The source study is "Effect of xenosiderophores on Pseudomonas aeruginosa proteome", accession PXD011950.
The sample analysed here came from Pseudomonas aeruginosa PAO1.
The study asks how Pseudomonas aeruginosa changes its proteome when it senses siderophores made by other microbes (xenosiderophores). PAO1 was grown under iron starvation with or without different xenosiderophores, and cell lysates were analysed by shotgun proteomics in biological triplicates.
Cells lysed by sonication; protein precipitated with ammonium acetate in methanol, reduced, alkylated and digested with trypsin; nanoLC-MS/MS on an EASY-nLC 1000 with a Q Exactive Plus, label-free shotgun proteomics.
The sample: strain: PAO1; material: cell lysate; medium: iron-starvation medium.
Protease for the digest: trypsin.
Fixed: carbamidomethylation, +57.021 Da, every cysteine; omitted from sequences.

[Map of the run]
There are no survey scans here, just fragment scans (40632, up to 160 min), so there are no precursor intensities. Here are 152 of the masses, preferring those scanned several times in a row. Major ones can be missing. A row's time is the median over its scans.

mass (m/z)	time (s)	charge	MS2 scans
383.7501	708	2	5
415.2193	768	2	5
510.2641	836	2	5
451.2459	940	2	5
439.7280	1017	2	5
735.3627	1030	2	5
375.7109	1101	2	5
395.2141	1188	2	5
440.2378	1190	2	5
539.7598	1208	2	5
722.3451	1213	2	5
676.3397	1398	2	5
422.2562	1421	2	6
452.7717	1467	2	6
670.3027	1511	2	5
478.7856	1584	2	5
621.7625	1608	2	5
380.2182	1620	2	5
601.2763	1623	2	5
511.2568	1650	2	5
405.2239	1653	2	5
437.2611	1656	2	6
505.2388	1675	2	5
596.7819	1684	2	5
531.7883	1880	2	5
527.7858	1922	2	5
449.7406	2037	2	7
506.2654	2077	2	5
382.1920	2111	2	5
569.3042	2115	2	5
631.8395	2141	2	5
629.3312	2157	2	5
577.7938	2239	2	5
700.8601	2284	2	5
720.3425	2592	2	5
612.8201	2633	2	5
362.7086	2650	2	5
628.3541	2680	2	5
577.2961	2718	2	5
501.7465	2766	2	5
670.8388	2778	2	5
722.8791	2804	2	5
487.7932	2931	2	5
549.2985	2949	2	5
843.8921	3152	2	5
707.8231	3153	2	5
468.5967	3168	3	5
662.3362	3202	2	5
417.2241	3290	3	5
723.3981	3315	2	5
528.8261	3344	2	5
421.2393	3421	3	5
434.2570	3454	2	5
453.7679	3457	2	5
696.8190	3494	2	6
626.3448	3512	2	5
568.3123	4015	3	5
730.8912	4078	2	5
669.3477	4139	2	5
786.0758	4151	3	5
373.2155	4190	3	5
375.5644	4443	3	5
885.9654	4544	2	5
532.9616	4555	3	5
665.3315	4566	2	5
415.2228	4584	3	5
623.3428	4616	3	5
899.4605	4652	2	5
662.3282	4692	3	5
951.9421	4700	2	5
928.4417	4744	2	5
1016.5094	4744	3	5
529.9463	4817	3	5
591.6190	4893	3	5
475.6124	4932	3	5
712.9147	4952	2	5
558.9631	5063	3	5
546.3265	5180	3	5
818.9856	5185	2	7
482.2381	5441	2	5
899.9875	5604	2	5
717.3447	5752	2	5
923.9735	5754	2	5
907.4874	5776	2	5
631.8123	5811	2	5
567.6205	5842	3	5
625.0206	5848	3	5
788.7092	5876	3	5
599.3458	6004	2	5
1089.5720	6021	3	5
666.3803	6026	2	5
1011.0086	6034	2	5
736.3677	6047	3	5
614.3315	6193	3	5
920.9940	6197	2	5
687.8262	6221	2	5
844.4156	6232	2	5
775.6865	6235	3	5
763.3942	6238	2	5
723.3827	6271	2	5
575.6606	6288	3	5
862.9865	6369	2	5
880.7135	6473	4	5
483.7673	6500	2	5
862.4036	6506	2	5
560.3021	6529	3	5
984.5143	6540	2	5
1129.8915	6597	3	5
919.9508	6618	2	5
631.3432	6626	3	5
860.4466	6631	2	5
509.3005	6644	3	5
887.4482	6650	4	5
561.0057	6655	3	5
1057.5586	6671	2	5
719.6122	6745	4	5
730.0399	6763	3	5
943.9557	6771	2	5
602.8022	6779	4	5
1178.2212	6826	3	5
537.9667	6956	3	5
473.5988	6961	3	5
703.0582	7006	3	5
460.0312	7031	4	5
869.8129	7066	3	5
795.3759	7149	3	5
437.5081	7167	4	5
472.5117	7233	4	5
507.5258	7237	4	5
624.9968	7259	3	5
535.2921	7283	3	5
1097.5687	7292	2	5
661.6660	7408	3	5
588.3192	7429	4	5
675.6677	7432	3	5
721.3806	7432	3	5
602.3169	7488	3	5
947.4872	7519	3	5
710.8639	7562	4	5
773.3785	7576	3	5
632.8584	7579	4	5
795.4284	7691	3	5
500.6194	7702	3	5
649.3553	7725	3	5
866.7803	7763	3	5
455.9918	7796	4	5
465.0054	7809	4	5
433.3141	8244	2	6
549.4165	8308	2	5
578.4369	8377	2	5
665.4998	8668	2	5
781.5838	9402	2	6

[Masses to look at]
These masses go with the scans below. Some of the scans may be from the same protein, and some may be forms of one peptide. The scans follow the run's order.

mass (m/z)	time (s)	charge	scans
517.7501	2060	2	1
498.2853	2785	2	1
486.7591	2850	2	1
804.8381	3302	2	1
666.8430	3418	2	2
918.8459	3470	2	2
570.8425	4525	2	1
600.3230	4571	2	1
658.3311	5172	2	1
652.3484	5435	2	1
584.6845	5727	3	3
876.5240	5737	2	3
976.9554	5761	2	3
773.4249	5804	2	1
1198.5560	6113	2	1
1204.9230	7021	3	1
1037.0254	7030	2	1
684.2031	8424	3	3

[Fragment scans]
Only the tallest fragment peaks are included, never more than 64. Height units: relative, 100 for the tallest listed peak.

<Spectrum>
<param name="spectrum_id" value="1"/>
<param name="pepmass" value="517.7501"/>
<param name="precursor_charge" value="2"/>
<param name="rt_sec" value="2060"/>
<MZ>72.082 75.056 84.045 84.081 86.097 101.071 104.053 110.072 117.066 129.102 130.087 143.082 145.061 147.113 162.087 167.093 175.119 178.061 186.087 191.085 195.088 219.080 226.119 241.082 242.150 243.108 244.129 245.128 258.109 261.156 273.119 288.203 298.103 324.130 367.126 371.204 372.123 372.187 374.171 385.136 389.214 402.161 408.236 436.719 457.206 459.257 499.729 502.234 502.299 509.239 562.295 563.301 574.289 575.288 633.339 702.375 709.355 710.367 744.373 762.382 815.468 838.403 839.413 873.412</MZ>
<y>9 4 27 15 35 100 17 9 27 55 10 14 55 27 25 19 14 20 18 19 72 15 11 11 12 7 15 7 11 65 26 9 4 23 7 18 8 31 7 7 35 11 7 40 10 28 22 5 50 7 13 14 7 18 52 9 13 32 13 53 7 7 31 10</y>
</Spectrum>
Best match: SGQEMLQNK - very high
Peak labels: 84.045 is imm(E-H2O) | 84.081 is imm(K-NH3) | 86.097 is imm(L/I) | 101.071 is imm(Q) | 104.053 is imm(M) | 117.066 is a(2)+ | 129.102 is y(1)-H2O+ | 130.087 is y(1)-NH3+ | 145.061 is b(2)+ | 147.113 is y(1)+ | 186.087 is internal-GQ | 242.150 is internal-LQ | 243.108 is internal-QN | 244.129 is y(2)-NH3+ | 245.128 is a(3)+ | 258.109 is internal-QE | 261.156 is y(2)+ | 273.119 is b(3)+ | 371.204 is y(3)-H2O+ | 372.187 is y(3)-NH3+ | 374.171 is internal-EML | 385.136 is b(4)-NH3+ | 389.214 is y(3)+ | 402.161 is b(4)+ | 436.719 is y(7)-H2O++ | 502.234 is internal-QEML | 502.299 is y(4)+ | 509.239 is p-NH3++ | 633.339 is y(5)+ | 744.373 is y(6)-H2O+ | 762.382 is y(6)+ | 873.412 is y(7)-NH3+

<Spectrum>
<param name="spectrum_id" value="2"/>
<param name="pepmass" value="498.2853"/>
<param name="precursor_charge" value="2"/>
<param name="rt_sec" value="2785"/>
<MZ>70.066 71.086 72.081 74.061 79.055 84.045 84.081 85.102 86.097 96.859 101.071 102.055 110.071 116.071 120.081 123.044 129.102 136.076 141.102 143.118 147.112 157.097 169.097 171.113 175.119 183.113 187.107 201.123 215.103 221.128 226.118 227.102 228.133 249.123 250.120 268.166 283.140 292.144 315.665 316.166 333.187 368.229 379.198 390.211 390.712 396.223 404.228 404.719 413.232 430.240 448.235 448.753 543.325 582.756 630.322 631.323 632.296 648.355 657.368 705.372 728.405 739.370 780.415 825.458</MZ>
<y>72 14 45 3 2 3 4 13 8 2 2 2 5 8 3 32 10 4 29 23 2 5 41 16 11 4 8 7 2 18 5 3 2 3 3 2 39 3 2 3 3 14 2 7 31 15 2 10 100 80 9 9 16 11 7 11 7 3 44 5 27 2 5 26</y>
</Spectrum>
Best match: VAPANLPASR - very high
Peak labels: 70.066 is imm(P) | 72.081 is imm(V) | 86.097 is imm(L/I) | 141.102 is internal-AP-CO | 143.118 is a(2)+ | 169.097 is internal-AP | 171.113 is b(2)+ | 175.119 is y(1)+ | 228.133 is internal-NL | 268.166 is b(3)+ | 283.140 is internal-PAN | 333.187 is y(3)+ | 396.223 is internal-PANL | 404.228 is y(8)-H2O++ | 404.719 is y(8)-NH3++ | 413.232 is y(8)++ | 430.240 is y(4)+ | 448.753 is y(9)++ | 543.325 is y(5)+ | 657.368 is y(6)+ | 728.405 is y(7)+ | 825.458 is y(8)+

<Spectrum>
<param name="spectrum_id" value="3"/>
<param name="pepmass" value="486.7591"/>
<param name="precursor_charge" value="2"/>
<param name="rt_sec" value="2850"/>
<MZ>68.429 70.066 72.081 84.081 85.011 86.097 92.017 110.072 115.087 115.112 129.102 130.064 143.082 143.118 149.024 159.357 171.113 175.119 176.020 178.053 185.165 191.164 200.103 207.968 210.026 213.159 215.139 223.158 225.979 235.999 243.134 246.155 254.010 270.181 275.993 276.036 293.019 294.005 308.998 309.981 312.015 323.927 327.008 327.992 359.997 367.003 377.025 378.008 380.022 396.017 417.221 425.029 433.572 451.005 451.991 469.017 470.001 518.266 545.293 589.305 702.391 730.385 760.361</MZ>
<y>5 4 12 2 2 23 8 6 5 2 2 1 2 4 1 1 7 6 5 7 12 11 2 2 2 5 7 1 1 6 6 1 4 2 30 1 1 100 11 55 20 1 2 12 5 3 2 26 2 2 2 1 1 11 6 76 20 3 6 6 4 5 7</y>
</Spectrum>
Best match: no peptide assigned

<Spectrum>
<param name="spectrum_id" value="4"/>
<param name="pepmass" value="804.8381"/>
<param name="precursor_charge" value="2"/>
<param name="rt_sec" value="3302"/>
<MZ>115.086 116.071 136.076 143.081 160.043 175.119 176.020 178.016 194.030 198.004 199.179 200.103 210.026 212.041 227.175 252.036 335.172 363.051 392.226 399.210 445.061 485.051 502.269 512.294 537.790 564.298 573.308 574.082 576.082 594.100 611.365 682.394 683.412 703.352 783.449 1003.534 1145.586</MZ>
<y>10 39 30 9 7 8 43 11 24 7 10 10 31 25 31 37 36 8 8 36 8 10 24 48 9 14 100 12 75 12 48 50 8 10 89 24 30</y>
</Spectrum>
Best match: none found

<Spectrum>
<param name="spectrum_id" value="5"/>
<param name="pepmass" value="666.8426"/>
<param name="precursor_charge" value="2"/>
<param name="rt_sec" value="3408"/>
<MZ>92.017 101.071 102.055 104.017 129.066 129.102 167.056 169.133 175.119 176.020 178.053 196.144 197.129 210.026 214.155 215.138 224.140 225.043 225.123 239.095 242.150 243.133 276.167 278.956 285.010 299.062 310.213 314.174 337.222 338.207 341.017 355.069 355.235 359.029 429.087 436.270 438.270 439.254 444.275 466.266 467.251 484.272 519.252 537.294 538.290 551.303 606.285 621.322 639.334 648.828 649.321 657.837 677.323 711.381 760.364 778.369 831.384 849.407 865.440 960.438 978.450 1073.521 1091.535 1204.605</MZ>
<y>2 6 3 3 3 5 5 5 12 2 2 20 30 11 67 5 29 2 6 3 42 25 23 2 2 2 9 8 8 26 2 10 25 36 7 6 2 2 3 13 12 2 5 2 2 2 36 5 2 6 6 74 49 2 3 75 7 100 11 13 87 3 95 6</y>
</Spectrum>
Best match: QLLEATASNETR - very high
Peak labels: 101.071 is a(1)+ | 102.055 is imm(E) | 175.119 is y(1)+ | 214.155 is a(2)+ | 215.138 is internal-LE-CO | 224.140 is b(2)-H2O+ | 225.123 is b(2)-NH3+ | 242.150 is b(2)+ | 243.133 is internal-LE | 276.167 is y(2)+ | 314.174 is internal-LEA | 337.222 is b(3)-H2O+ | 338.207 is b(3)-NH3+ | 355.235 is b(3)+ | 466.266 is b(4)-H2O+ | 467.251 is b(4)-NH3+ | 484.272 is b(4)+ | 519.252 is y(4)+ | 538.290 is b(5)-NH3+ | 606.285 is y(5)+ | 639.334 is b(6)-NH3+ | 657.837 is p-H2O++ | 677.323 is y(6)+ | 760.364 is y(7)-H2O+ | 778.369 is y(7)+ | 849.407 is y(8)+ | 960.438 is y(9)-H2O+ | 978.450 is y(9)+ | 1073.521 is y(10)-H2O+ | 1091.535 is y(10)+

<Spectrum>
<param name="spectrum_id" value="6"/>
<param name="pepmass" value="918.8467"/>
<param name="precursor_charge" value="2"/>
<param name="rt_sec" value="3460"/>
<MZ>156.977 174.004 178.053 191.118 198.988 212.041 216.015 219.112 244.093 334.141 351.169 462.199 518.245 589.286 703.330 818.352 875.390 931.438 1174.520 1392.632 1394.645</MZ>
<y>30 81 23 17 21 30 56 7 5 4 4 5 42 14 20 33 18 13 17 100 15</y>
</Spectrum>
Best match: unidentified

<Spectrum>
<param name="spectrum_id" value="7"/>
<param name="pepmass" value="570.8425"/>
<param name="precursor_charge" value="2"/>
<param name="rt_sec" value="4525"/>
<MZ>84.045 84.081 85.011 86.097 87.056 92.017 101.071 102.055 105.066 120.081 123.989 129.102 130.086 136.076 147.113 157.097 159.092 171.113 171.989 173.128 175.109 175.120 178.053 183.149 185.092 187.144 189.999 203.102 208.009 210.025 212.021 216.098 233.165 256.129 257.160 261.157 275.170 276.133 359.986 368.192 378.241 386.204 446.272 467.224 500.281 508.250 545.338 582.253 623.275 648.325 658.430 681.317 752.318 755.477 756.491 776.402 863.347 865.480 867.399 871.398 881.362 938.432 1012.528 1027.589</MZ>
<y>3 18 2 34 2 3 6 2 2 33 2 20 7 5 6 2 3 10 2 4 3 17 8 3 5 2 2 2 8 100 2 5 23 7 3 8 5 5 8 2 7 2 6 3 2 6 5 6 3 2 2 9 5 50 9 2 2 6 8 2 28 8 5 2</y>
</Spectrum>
Best match: LGSQPLVLSAR - very high
Peak labels: 84.045 is imm(Q-NH3) | 86.097 is imm(L/I) | 101.071 is imm(Q) | 171.113 is b(2)+ | 175.120 is y(1)+ | 368.192 is b(4)-H2O+ | 378.241 is y(7)++ | 386.204 is b(4)+ | 446.272 is y(4)+ | 545.338 is y(5)+ | 658.430 is y(6)+ | 755.477 is y(7)+ | 1027.589 is y(10)+

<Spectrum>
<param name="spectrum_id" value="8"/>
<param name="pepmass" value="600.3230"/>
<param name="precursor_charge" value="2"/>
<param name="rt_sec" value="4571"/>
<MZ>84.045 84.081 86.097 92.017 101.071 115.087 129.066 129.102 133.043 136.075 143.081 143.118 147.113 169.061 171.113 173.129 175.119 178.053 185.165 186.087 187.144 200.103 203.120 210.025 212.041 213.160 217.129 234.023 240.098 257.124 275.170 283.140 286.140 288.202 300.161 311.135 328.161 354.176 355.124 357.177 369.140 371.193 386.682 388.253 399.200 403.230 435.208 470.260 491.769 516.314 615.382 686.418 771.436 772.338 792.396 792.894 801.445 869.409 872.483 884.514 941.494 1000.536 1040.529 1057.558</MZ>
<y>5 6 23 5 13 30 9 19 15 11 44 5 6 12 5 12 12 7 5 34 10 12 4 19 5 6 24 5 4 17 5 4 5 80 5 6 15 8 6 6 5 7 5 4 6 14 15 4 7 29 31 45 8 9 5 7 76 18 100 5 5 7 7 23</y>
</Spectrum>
Best match: AAGQADAVIDLR - very high
Peak labels: 84.045 is imm(Q-NH3) | 86.097 is imm(L/I) | 101.071 is imm(Q) | 115.087 is a(2)+ | 129.066 is internal-AG | 143.081 is b(2)+ | 143.118 is internal-AV-CO | 171.113 is internal-AV | 175.119 is y(1)+ | 185.165 is internal-VI-CO | 186.087 is internal-GQ | 200.103 is b(3)+ | 213.160 is internal-VI | 257.124 is internal-AGQ | 286.140 is internal-DAV | 288.202 is y(2)+ | 311.135 is b(4)-NH3+ | 328.161 is b(4)+ | 357.177 is internal-ADAV | 399.200 is b(5)+ | 403.230 is y(3)+ | 491.769 is y(9)-H2O++ | 516.314 is y(4)+ | 615.382 is y(5)+ | 686.418 is y(6)+ | 801.445 is y(7)+ | 872.483 is y(8)+ | 1000.536 is y(9)+ | 1040.529 is y(10)-NH3+ | 1057.558 is y(10)+

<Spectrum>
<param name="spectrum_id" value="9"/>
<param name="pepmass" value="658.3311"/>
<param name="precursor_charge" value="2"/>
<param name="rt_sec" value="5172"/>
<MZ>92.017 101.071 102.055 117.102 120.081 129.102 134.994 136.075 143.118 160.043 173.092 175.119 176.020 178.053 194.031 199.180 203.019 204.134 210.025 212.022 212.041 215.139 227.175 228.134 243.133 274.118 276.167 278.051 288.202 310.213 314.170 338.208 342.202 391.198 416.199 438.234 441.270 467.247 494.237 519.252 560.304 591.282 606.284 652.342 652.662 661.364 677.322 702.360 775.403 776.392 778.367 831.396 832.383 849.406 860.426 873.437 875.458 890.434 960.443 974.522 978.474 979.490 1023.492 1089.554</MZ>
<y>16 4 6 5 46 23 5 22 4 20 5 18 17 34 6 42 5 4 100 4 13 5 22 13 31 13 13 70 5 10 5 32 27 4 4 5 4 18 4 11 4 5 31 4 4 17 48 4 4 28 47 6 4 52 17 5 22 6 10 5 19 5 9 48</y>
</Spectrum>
Against scan 5, this peptide measures about 17.02 Da lighter. Recurring here: that scan's y(1)+, y(2)+, y(4)+, y(5)+, y(6)+, y(7)+ and y(8)+. Shifted by that mass: that scan's b(3)+ to 338.208, b(4)+ to 467.247.
Best match: (pyro)-QLLEATASNETR - very high
Peak labels: 101.071 is imm(Q) | 102.055 is imm(E) | 175.119 is y(1)+ | 276.167 is y(2)+ | 310.213 is a(3)+ | 314.170 is internal-LEA | 338.208 is b(3)+ | 416.199 is y(8)-H2O++ | 467.247 is b(4)+ | 519.252 is y(4)+ | 606.284 is y(5)+ | 677.322 is y(6)+ | 778.367 is y(7)+ | 831.396 is y(8)-H2O+ | 832.383 is y(8)-NH3+ | 849.406 is y(8)+ | 960.443 is y(9)-H2O+
Likely co-fragmented peptide: IIDVVDTGNTLR (2+), giving 227.175 is b(2)+ | 288.202 is y(2)+ | 342.202 is b(3)+ | 441.270 is b(4)+ | 661.364 is y(6)+ | 776.392 is y(7)+ | 875.458 is y(8)+ | 974.522 is y(9)+ | 1089.554 is y(10)+

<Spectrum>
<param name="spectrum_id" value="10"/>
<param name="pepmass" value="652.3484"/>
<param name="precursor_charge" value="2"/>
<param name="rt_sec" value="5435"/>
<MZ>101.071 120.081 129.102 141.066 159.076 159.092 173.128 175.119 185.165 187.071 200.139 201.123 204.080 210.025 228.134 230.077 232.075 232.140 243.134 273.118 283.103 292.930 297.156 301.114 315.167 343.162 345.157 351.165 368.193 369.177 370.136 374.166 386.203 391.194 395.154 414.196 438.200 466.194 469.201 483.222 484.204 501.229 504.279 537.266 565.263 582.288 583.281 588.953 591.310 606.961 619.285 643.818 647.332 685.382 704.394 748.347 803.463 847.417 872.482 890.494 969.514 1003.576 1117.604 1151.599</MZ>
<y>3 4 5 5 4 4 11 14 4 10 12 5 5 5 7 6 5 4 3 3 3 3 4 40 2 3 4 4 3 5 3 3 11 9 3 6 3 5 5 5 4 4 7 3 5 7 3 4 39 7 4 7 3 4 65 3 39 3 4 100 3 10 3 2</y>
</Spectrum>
Best match: ADNLSVISLSER - very high
Peak labels: 159.076 is a(2)+ | 173.128 is internal-LS-CO | 175.119 is y(1)+ | 187.071 is b(2)+ | 200.139 is internal-NL-CO | 201.123 is internal-LS | 228.134 is internal-NL | 230.077 is internal-DN | 273.118 is a(3)+ | 283.103 is b(3)-H2O+ | 297.156 is internal-NLS-H2O | 301.114 is b(3)+ | 315.167 is internal-NLS | 343.162 is internal-DNL | 374.166 is y(3)-NH3+ | 386.203 is a(4)+ | 391.194 is y(3)+ | 414.196 is b(4)+ | 483.222 is b(5)-H2O+ | 484.204 is b(5)-NH3+ | 501.229 is b(5)+ | 504.279 is y(4)+ | 582.288 is b(6)-H2O+ | 591.310 is y(5)+ | 704.394 is y(6)+ | 803.463 is y(7)+ | 872.482 is y(8)-H2O+ | 890.494 is y(8)+ | 1003.576 is y(9)+

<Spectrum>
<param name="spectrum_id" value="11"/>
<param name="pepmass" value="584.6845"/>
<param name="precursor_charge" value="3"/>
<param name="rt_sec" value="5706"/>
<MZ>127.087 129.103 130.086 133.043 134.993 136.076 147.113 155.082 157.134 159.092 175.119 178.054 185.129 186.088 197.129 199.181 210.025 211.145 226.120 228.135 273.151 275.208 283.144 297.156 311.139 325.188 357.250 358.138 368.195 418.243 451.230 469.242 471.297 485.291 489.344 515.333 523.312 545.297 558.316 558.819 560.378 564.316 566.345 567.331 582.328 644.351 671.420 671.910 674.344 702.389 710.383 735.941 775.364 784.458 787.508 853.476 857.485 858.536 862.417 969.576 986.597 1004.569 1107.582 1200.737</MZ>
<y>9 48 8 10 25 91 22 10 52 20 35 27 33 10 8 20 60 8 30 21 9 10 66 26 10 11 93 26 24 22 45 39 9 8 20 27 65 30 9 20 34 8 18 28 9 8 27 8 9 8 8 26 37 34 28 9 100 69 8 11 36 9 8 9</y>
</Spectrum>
Best match: LAPGAAATIQANLATLKK - very high
Peak labels: 129.103 is y(1)-H2O+ | 130.086 is y(1)-NH3+ | 147.113 is y(1)+ | 157.134 is a(2)+ | 185.129 is b(2)+ | 226.120 is internal-APG | 275.208 is y(2)+ | 297.156 is internal-APGA | 368.195 is internal-PGAAA | 469.242 is internal-PGAAAT | 485.291 is y(9)-NH3++ | 489.344 is y(4)+ | 523.312 is y(16)+++ | 560.378 is y(5)+ | 671.910 is y(13)++ | 735.941 is y(15)++ | 784.458 is y(16)++ | 787.508 is y(7)+ | 858.536 is y(8)+ | 969.576 is y(9)-NH3+ | 986.597 is y(9)+ | 1200.737 is y(11)+

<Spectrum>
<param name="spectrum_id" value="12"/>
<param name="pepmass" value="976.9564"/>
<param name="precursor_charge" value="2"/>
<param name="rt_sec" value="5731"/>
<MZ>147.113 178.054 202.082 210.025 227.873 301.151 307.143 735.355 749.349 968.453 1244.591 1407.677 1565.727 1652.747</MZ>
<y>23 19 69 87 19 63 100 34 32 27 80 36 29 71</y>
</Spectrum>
Best match: NSVSGTYGYFKEEALCK - very high
Peak labels: 147.113 is y(1)+ | 202.082 is b(2)+ | 301.151 is b(3)+ | 307.143 is y(2)+ | 749.349 is y(6)+ | 968.453 is p-NH3++ | 1244.591 is y(10)+ | 1565.727 is y(13)+ | 1652.747 is y(14)+

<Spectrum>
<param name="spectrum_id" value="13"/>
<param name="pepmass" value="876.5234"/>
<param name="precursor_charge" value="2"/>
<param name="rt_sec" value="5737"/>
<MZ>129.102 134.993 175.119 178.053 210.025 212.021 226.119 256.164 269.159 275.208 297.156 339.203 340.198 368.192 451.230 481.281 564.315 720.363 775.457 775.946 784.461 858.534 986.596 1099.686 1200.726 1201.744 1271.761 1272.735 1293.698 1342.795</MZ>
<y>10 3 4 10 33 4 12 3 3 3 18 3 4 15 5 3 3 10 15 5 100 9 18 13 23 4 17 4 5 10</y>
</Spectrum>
The same neutral mass as scan 11, at another charge. Recurring here: scan 11's y(2)+, y(8)+, y(9)+, y(11)+ and y(16)++.
Best match: LAPGAAATIQANLATLKK - very high
Peak labels: 129.102 is y(1)-H2O+ | 226.119 is internal-APG | 275.208 is y(2)+ | 297.156 is internal-APGA | 339.203 is b(4)+ | 368.192 is internal-PGAAA | 481.281 is b(6)+ | 775.457 is y(16)-H2O++ | 775.946 is y(16)-NH3++ | 784.461 is y(16)++ | 858.534 is y(8)+ | 986.596 is y(9)+ | 1099.686 is y(10)+ | 1200.726 is y(11)+ | 1271.761 is y(12)+ | 1342.795 is y(13)+

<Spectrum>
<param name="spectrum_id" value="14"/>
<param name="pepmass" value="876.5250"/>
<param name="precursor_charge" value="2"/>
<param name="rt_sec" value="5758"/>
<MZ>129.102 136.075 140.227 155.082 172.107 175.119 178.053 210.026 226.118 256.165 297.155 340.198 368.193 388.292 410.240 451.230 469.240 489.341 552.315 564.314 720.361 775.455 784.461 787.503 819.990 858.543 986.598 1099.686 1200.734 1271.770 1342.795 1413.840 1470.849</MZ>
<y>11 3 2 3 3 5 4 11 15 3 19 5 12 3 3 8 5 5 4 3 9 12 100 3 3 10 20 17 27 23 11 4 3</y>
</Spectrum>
Same precursor as scan 13 and at about the same time. Shared peaks include scan 13's y(8)+, y(9)+, y(10)+, y(11)+, y(12)+, y(13)+ and y(16)++.
Best match: LAPGAAATIQANLATLKK - very high
Peak labels: 129.102 is y(1)-H2O+ | 155.082 is internal-PG | 226.118 is internal-APG | 297.155 is internal-APGA | 368.193 is internal-PGAAA | 388.292 is y(3)+ | 410.240 is b(5)+ | 469.240 is internal-PGAAAT | 489.341 is y(4)+ | 552.315 is b(7)+ | 775.455 is y(16)-H2O++ | 784.461 is y(16)++ | 787.503 is y(7)+ | 819.990 is y(17)++ | 858.543 is y(8)+ | 986.598 is y(9)+ | 1099.686 is y(10)+ | 1200.734 is y(11)+ | 1271.770 is y(12)+ | 1342.795 is y(13)+ | 1413.840 is y(14)+ | 1470.849 is y(15)+

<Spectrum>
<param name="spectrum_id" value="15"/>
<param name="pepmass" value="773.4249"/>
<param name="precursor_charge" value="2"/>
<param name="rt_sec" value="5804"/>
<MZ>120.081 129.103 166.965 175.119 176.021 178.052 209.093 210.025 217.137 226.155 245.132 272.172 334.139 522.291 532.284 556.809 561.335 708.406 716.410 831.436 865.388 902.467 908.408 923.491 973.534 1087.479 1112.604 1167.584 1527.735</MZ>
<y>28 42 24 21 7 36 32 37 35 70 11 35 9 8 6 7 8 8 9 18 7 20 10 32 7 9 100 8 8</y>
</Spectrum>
Best match: (pyro)-QPPKPLADAIAASGAR - high
Peak labels: 175.119 is y(1)+ | 209.093 is b(2)+ | 532.284 is y(6)+ | 556.809 is y(12)++ | 716.410 is y(8)+ | 831.436 is y(9)+ | 902.467 is y(10)+ | 1112.604 is y(12)+

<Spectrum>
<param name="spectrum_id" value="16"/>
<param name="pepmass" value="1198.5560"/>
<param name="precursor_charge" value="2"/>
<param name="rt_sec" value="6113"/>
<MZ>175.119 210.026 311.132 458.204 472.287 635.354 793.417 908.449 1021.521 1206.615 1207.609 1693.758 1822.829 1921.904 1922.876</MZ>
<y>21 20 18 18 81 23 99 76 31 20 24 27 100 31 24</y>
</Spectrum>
Best match: EGAAFVEDNEQNALN(deam)GTYPLSR - high
Peak labels: 175.119 is y(1)+ | 311.132 is b(4)-H2O+ | 458.204 is b(5)-H2O+ | 472.287 is y(4)+ | 635.354 is y(5)+ | 793.417 is y(7)+ | 908.449 is y(8)+ | 1021.521 is y(9)+ | 1206.615 is y(11)+ | 1207.609 is y(11)+ 13C

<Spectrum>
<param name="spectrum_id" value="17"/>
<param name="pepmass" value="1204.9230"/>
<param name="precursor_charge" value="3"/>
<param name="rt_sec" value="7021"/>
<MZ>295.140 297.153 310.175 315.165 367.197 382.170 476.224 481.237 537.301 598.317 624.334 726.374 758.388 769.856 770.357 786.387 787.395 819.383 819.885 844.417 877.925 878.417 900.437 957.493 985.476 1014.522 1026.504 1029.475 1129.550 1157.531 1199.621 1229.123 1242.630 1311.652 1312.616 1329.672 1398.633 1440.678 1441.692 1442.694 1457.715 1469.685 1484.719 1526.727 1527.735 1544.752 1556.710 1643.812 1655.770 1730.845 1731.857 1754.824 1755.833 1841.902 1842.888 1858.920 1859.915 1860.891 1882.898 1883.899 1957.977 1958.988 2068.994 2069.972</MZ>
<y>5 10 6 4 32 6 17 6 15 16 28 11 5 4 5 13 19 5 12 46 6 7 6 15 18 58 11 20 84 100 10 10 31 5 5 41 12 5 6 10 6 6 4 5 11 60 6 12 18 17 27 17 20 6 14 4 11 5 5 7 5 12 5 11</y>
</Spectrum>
Best match: GDFRPNVNEQPGSASVVQSVSQSLN(deam)GIGYSGIGYK - very high
Peak labels: 297.153 is internal-VQS-H2O | 310.175 is y(2)+ | 315.165 is internal-VQS | 367.197 is y(3)+ | 476.224 is b(4)+ | 537.301 is y(5)+ | 624.334 is y(6)+ | 758.388 is a(7)+ | 769.856 is b(15)-H2O++ | 770.357 is b(15)-H2O++ 13C | 786.387 is b(7)+ | 787.395 is y(7)+ | 819.383 is b(16)-H2O++ | 844.417 is y(8)+ | 877.925 is b(17)++ | 900.437 is b(8)+ | 957.493 is y(9)+ | 985.476 is b(19)++ | 1014.522 is y(10)+ | 1029.475 is b(9)+ | 1129.550 is y(11)+ | 1157.531 is b(10)+ | 1242.630 is y(12)+ | 1311.652 is y(13)-H2O+ | 1329.672 is y(13)+ | 1398.633 is b(13)+ | 1457.715 is y(14)+ | 1469.685 is b(14)+ | 1527.735 is y(15)-NH3+ | 1544.752 is y(15)+ | 1556.710 is b(15)+ | 1643.812 is y(16)+ | 1655.770 is b(16)+ | 1730.845 is y(17)+ | 1731.857 is y(17)+ 13C | 1754.824 is b(17)+ | 1755.833 is b(17)+ 13C | 1841.902 is y(18)-NH3+ | 1858.920 is y(18)+ | 1882.898 is b(18)+ | 1883.899 is b(18)+ 13C | 1957.977 is y(19)+ | 1958.988 is y(19)+ 13C | 2068.994 is b(20)+

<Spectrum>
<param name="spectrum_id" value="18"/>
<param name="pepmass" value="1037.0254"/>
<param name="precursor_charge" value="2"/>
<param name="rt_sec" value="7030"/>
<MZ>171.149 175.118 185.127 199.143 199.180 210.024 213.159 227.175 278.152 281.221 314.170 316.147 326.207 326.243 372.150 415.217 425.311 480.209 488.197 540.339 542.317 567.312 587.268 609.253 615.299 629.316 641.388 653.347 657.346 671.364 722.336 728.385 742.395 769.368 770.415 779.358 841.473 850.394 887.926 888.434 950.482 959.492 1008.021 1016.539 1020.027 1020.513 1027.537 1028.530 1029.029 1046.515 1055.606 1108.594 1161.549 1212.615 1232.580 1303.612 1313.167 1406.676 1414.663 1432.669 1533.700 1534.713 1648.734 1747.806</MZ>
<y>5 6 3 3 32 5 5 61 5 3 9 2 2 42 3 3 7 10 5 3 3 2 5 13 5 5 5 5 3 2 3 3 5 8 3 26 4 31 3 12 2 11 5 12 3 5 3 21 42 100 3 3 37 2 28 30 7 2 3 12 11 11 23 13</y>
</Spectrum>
Best match: LIVVDTEAADPVAGLESDMK - very high
Peak labels: 171.149 is internal-VV-CO | 199.143 is internal-VV | 199.180 is a(2)+ | 213.159 is internal-IV | 227.175 is b(2)+ | 278.152 is y(2)+ | 314.170 is internal-VVD | 316.147 is internal-VDT | 326.243 is b(3)+ | 415.217 is internal-VVDT | 425.311 is b(4)+ | 480.209 is y(4)+ | 540.339 is b(5)+ | 567.312 is internal-PVAGLE | 609.253 is y(5)+ | 641.388 is b(6)+ | 722.336 is y(6)+ | 779.358 is y(7)+ | 841.473 is b(8)+ | 850.394 is y(8)+ | 1027.537 is b(10)+ | 1046.515 is y(10)+ | 1161.549 is y(11)+ | 1232.580 is y(12)+ | 1303.612 is y(13)+ | 1414.663 is y(14)-H2O+ | 1432.669 is y(14)+ | 1533.700 is y(15)+ | 1534.713 is y(15)+ 13C | 1648.734 is y(16)+ | 1747.806 is y(17)+

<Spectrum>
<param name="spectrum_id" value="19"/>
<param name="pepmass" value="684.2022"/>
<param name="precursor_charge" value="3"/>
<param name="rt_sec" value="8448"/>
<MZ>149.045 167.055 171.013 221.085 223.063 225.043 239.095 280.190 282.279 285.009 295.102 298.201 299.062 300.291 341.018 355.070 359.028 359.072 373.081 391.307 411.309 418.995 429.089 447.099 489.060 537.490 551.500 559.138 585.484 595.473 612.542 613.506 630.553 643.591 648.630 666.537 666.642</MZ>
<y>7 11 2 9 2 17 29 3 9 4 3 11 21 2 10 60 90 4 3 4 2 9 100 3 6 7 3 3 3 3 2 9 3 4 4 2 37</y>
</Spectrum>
Best match: not identified

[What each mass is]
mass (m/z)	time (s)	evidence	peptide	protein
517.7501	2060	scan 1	SGQEMLQNK	Tellurite resistance TerB family protein (Q9HXS9)
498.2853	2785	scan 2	VAPANLPASR	Metal ABC transporter substrate-binding protein (Q9I171)
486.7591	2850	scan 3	unlabelled	-
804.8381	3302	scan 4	unlabelled	-
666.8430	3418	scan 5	QLLEATASNETR	Metal ABC transporter substrate-binding protein (Q9I171)
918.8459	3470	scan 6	unlabelled	-
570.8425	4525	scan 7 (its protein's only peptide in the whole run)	LGSQPLVLSAR	DUF1513 domain-containing protein (Q9HW29) (rests on one peptide)
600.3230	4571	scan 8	AAGQADAVIDLR	Metal ABC transporter substrate-binding protein (Q9I171)
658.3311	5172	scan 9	(pyro)-QLLEATASNETR	Metal ABC transporter substrate-binding protein (Q9I171)
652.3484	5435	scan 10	ADNLSVISLSER	Metal ABC transporter substrate-binding protein (Q9I171)
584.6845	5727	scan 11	LAPGAAATIQANLATLKK	Metal ABC transporter substrate-binding protein (Q9I171)
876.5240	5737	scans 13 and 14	LAPGAAATIQANLATLKK	Metal ABC transporter substrate-binding protein (Q9I171)
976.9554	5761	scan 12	NSVSGTYGYFKEEALCK	pstS
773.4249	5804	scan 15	(pyro)-QPPKPLADAIAASGAR	Metal ABC transporter substrate-binding protein (Q9I171)
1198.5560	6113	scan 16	EGAAFVEDNEQNALN(deam)GTYPLSR	pstS
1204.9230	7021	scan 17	GDFRPNVNEQPGSASVVQSVSQSLN(deam)GIGYSGIGYK	pstS
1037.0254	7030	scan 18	LIVVDTEAADPVAGLESDMK	Metal ABC transporter substrate-binding protein (Q9I171)
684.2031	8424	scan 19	unlabelled	-

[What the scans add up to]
- Scans 2, 5, 8, 9, 10, 11, 13, 14, 15 and 18: 7 peptides of Metal ABC transporter substrate-binding protein (PA2410, Q9I171). These scans cover residues 63-72, 88-99, 167-196, 200-211 and 259-294 of its 305 residues.
- Scans 12, 16 and 17: 3 peptides of Phosphate-binding protein PstS (pstS, G3XDA8). These scans cover residues 182-233 and 246-267 of its 323 residues.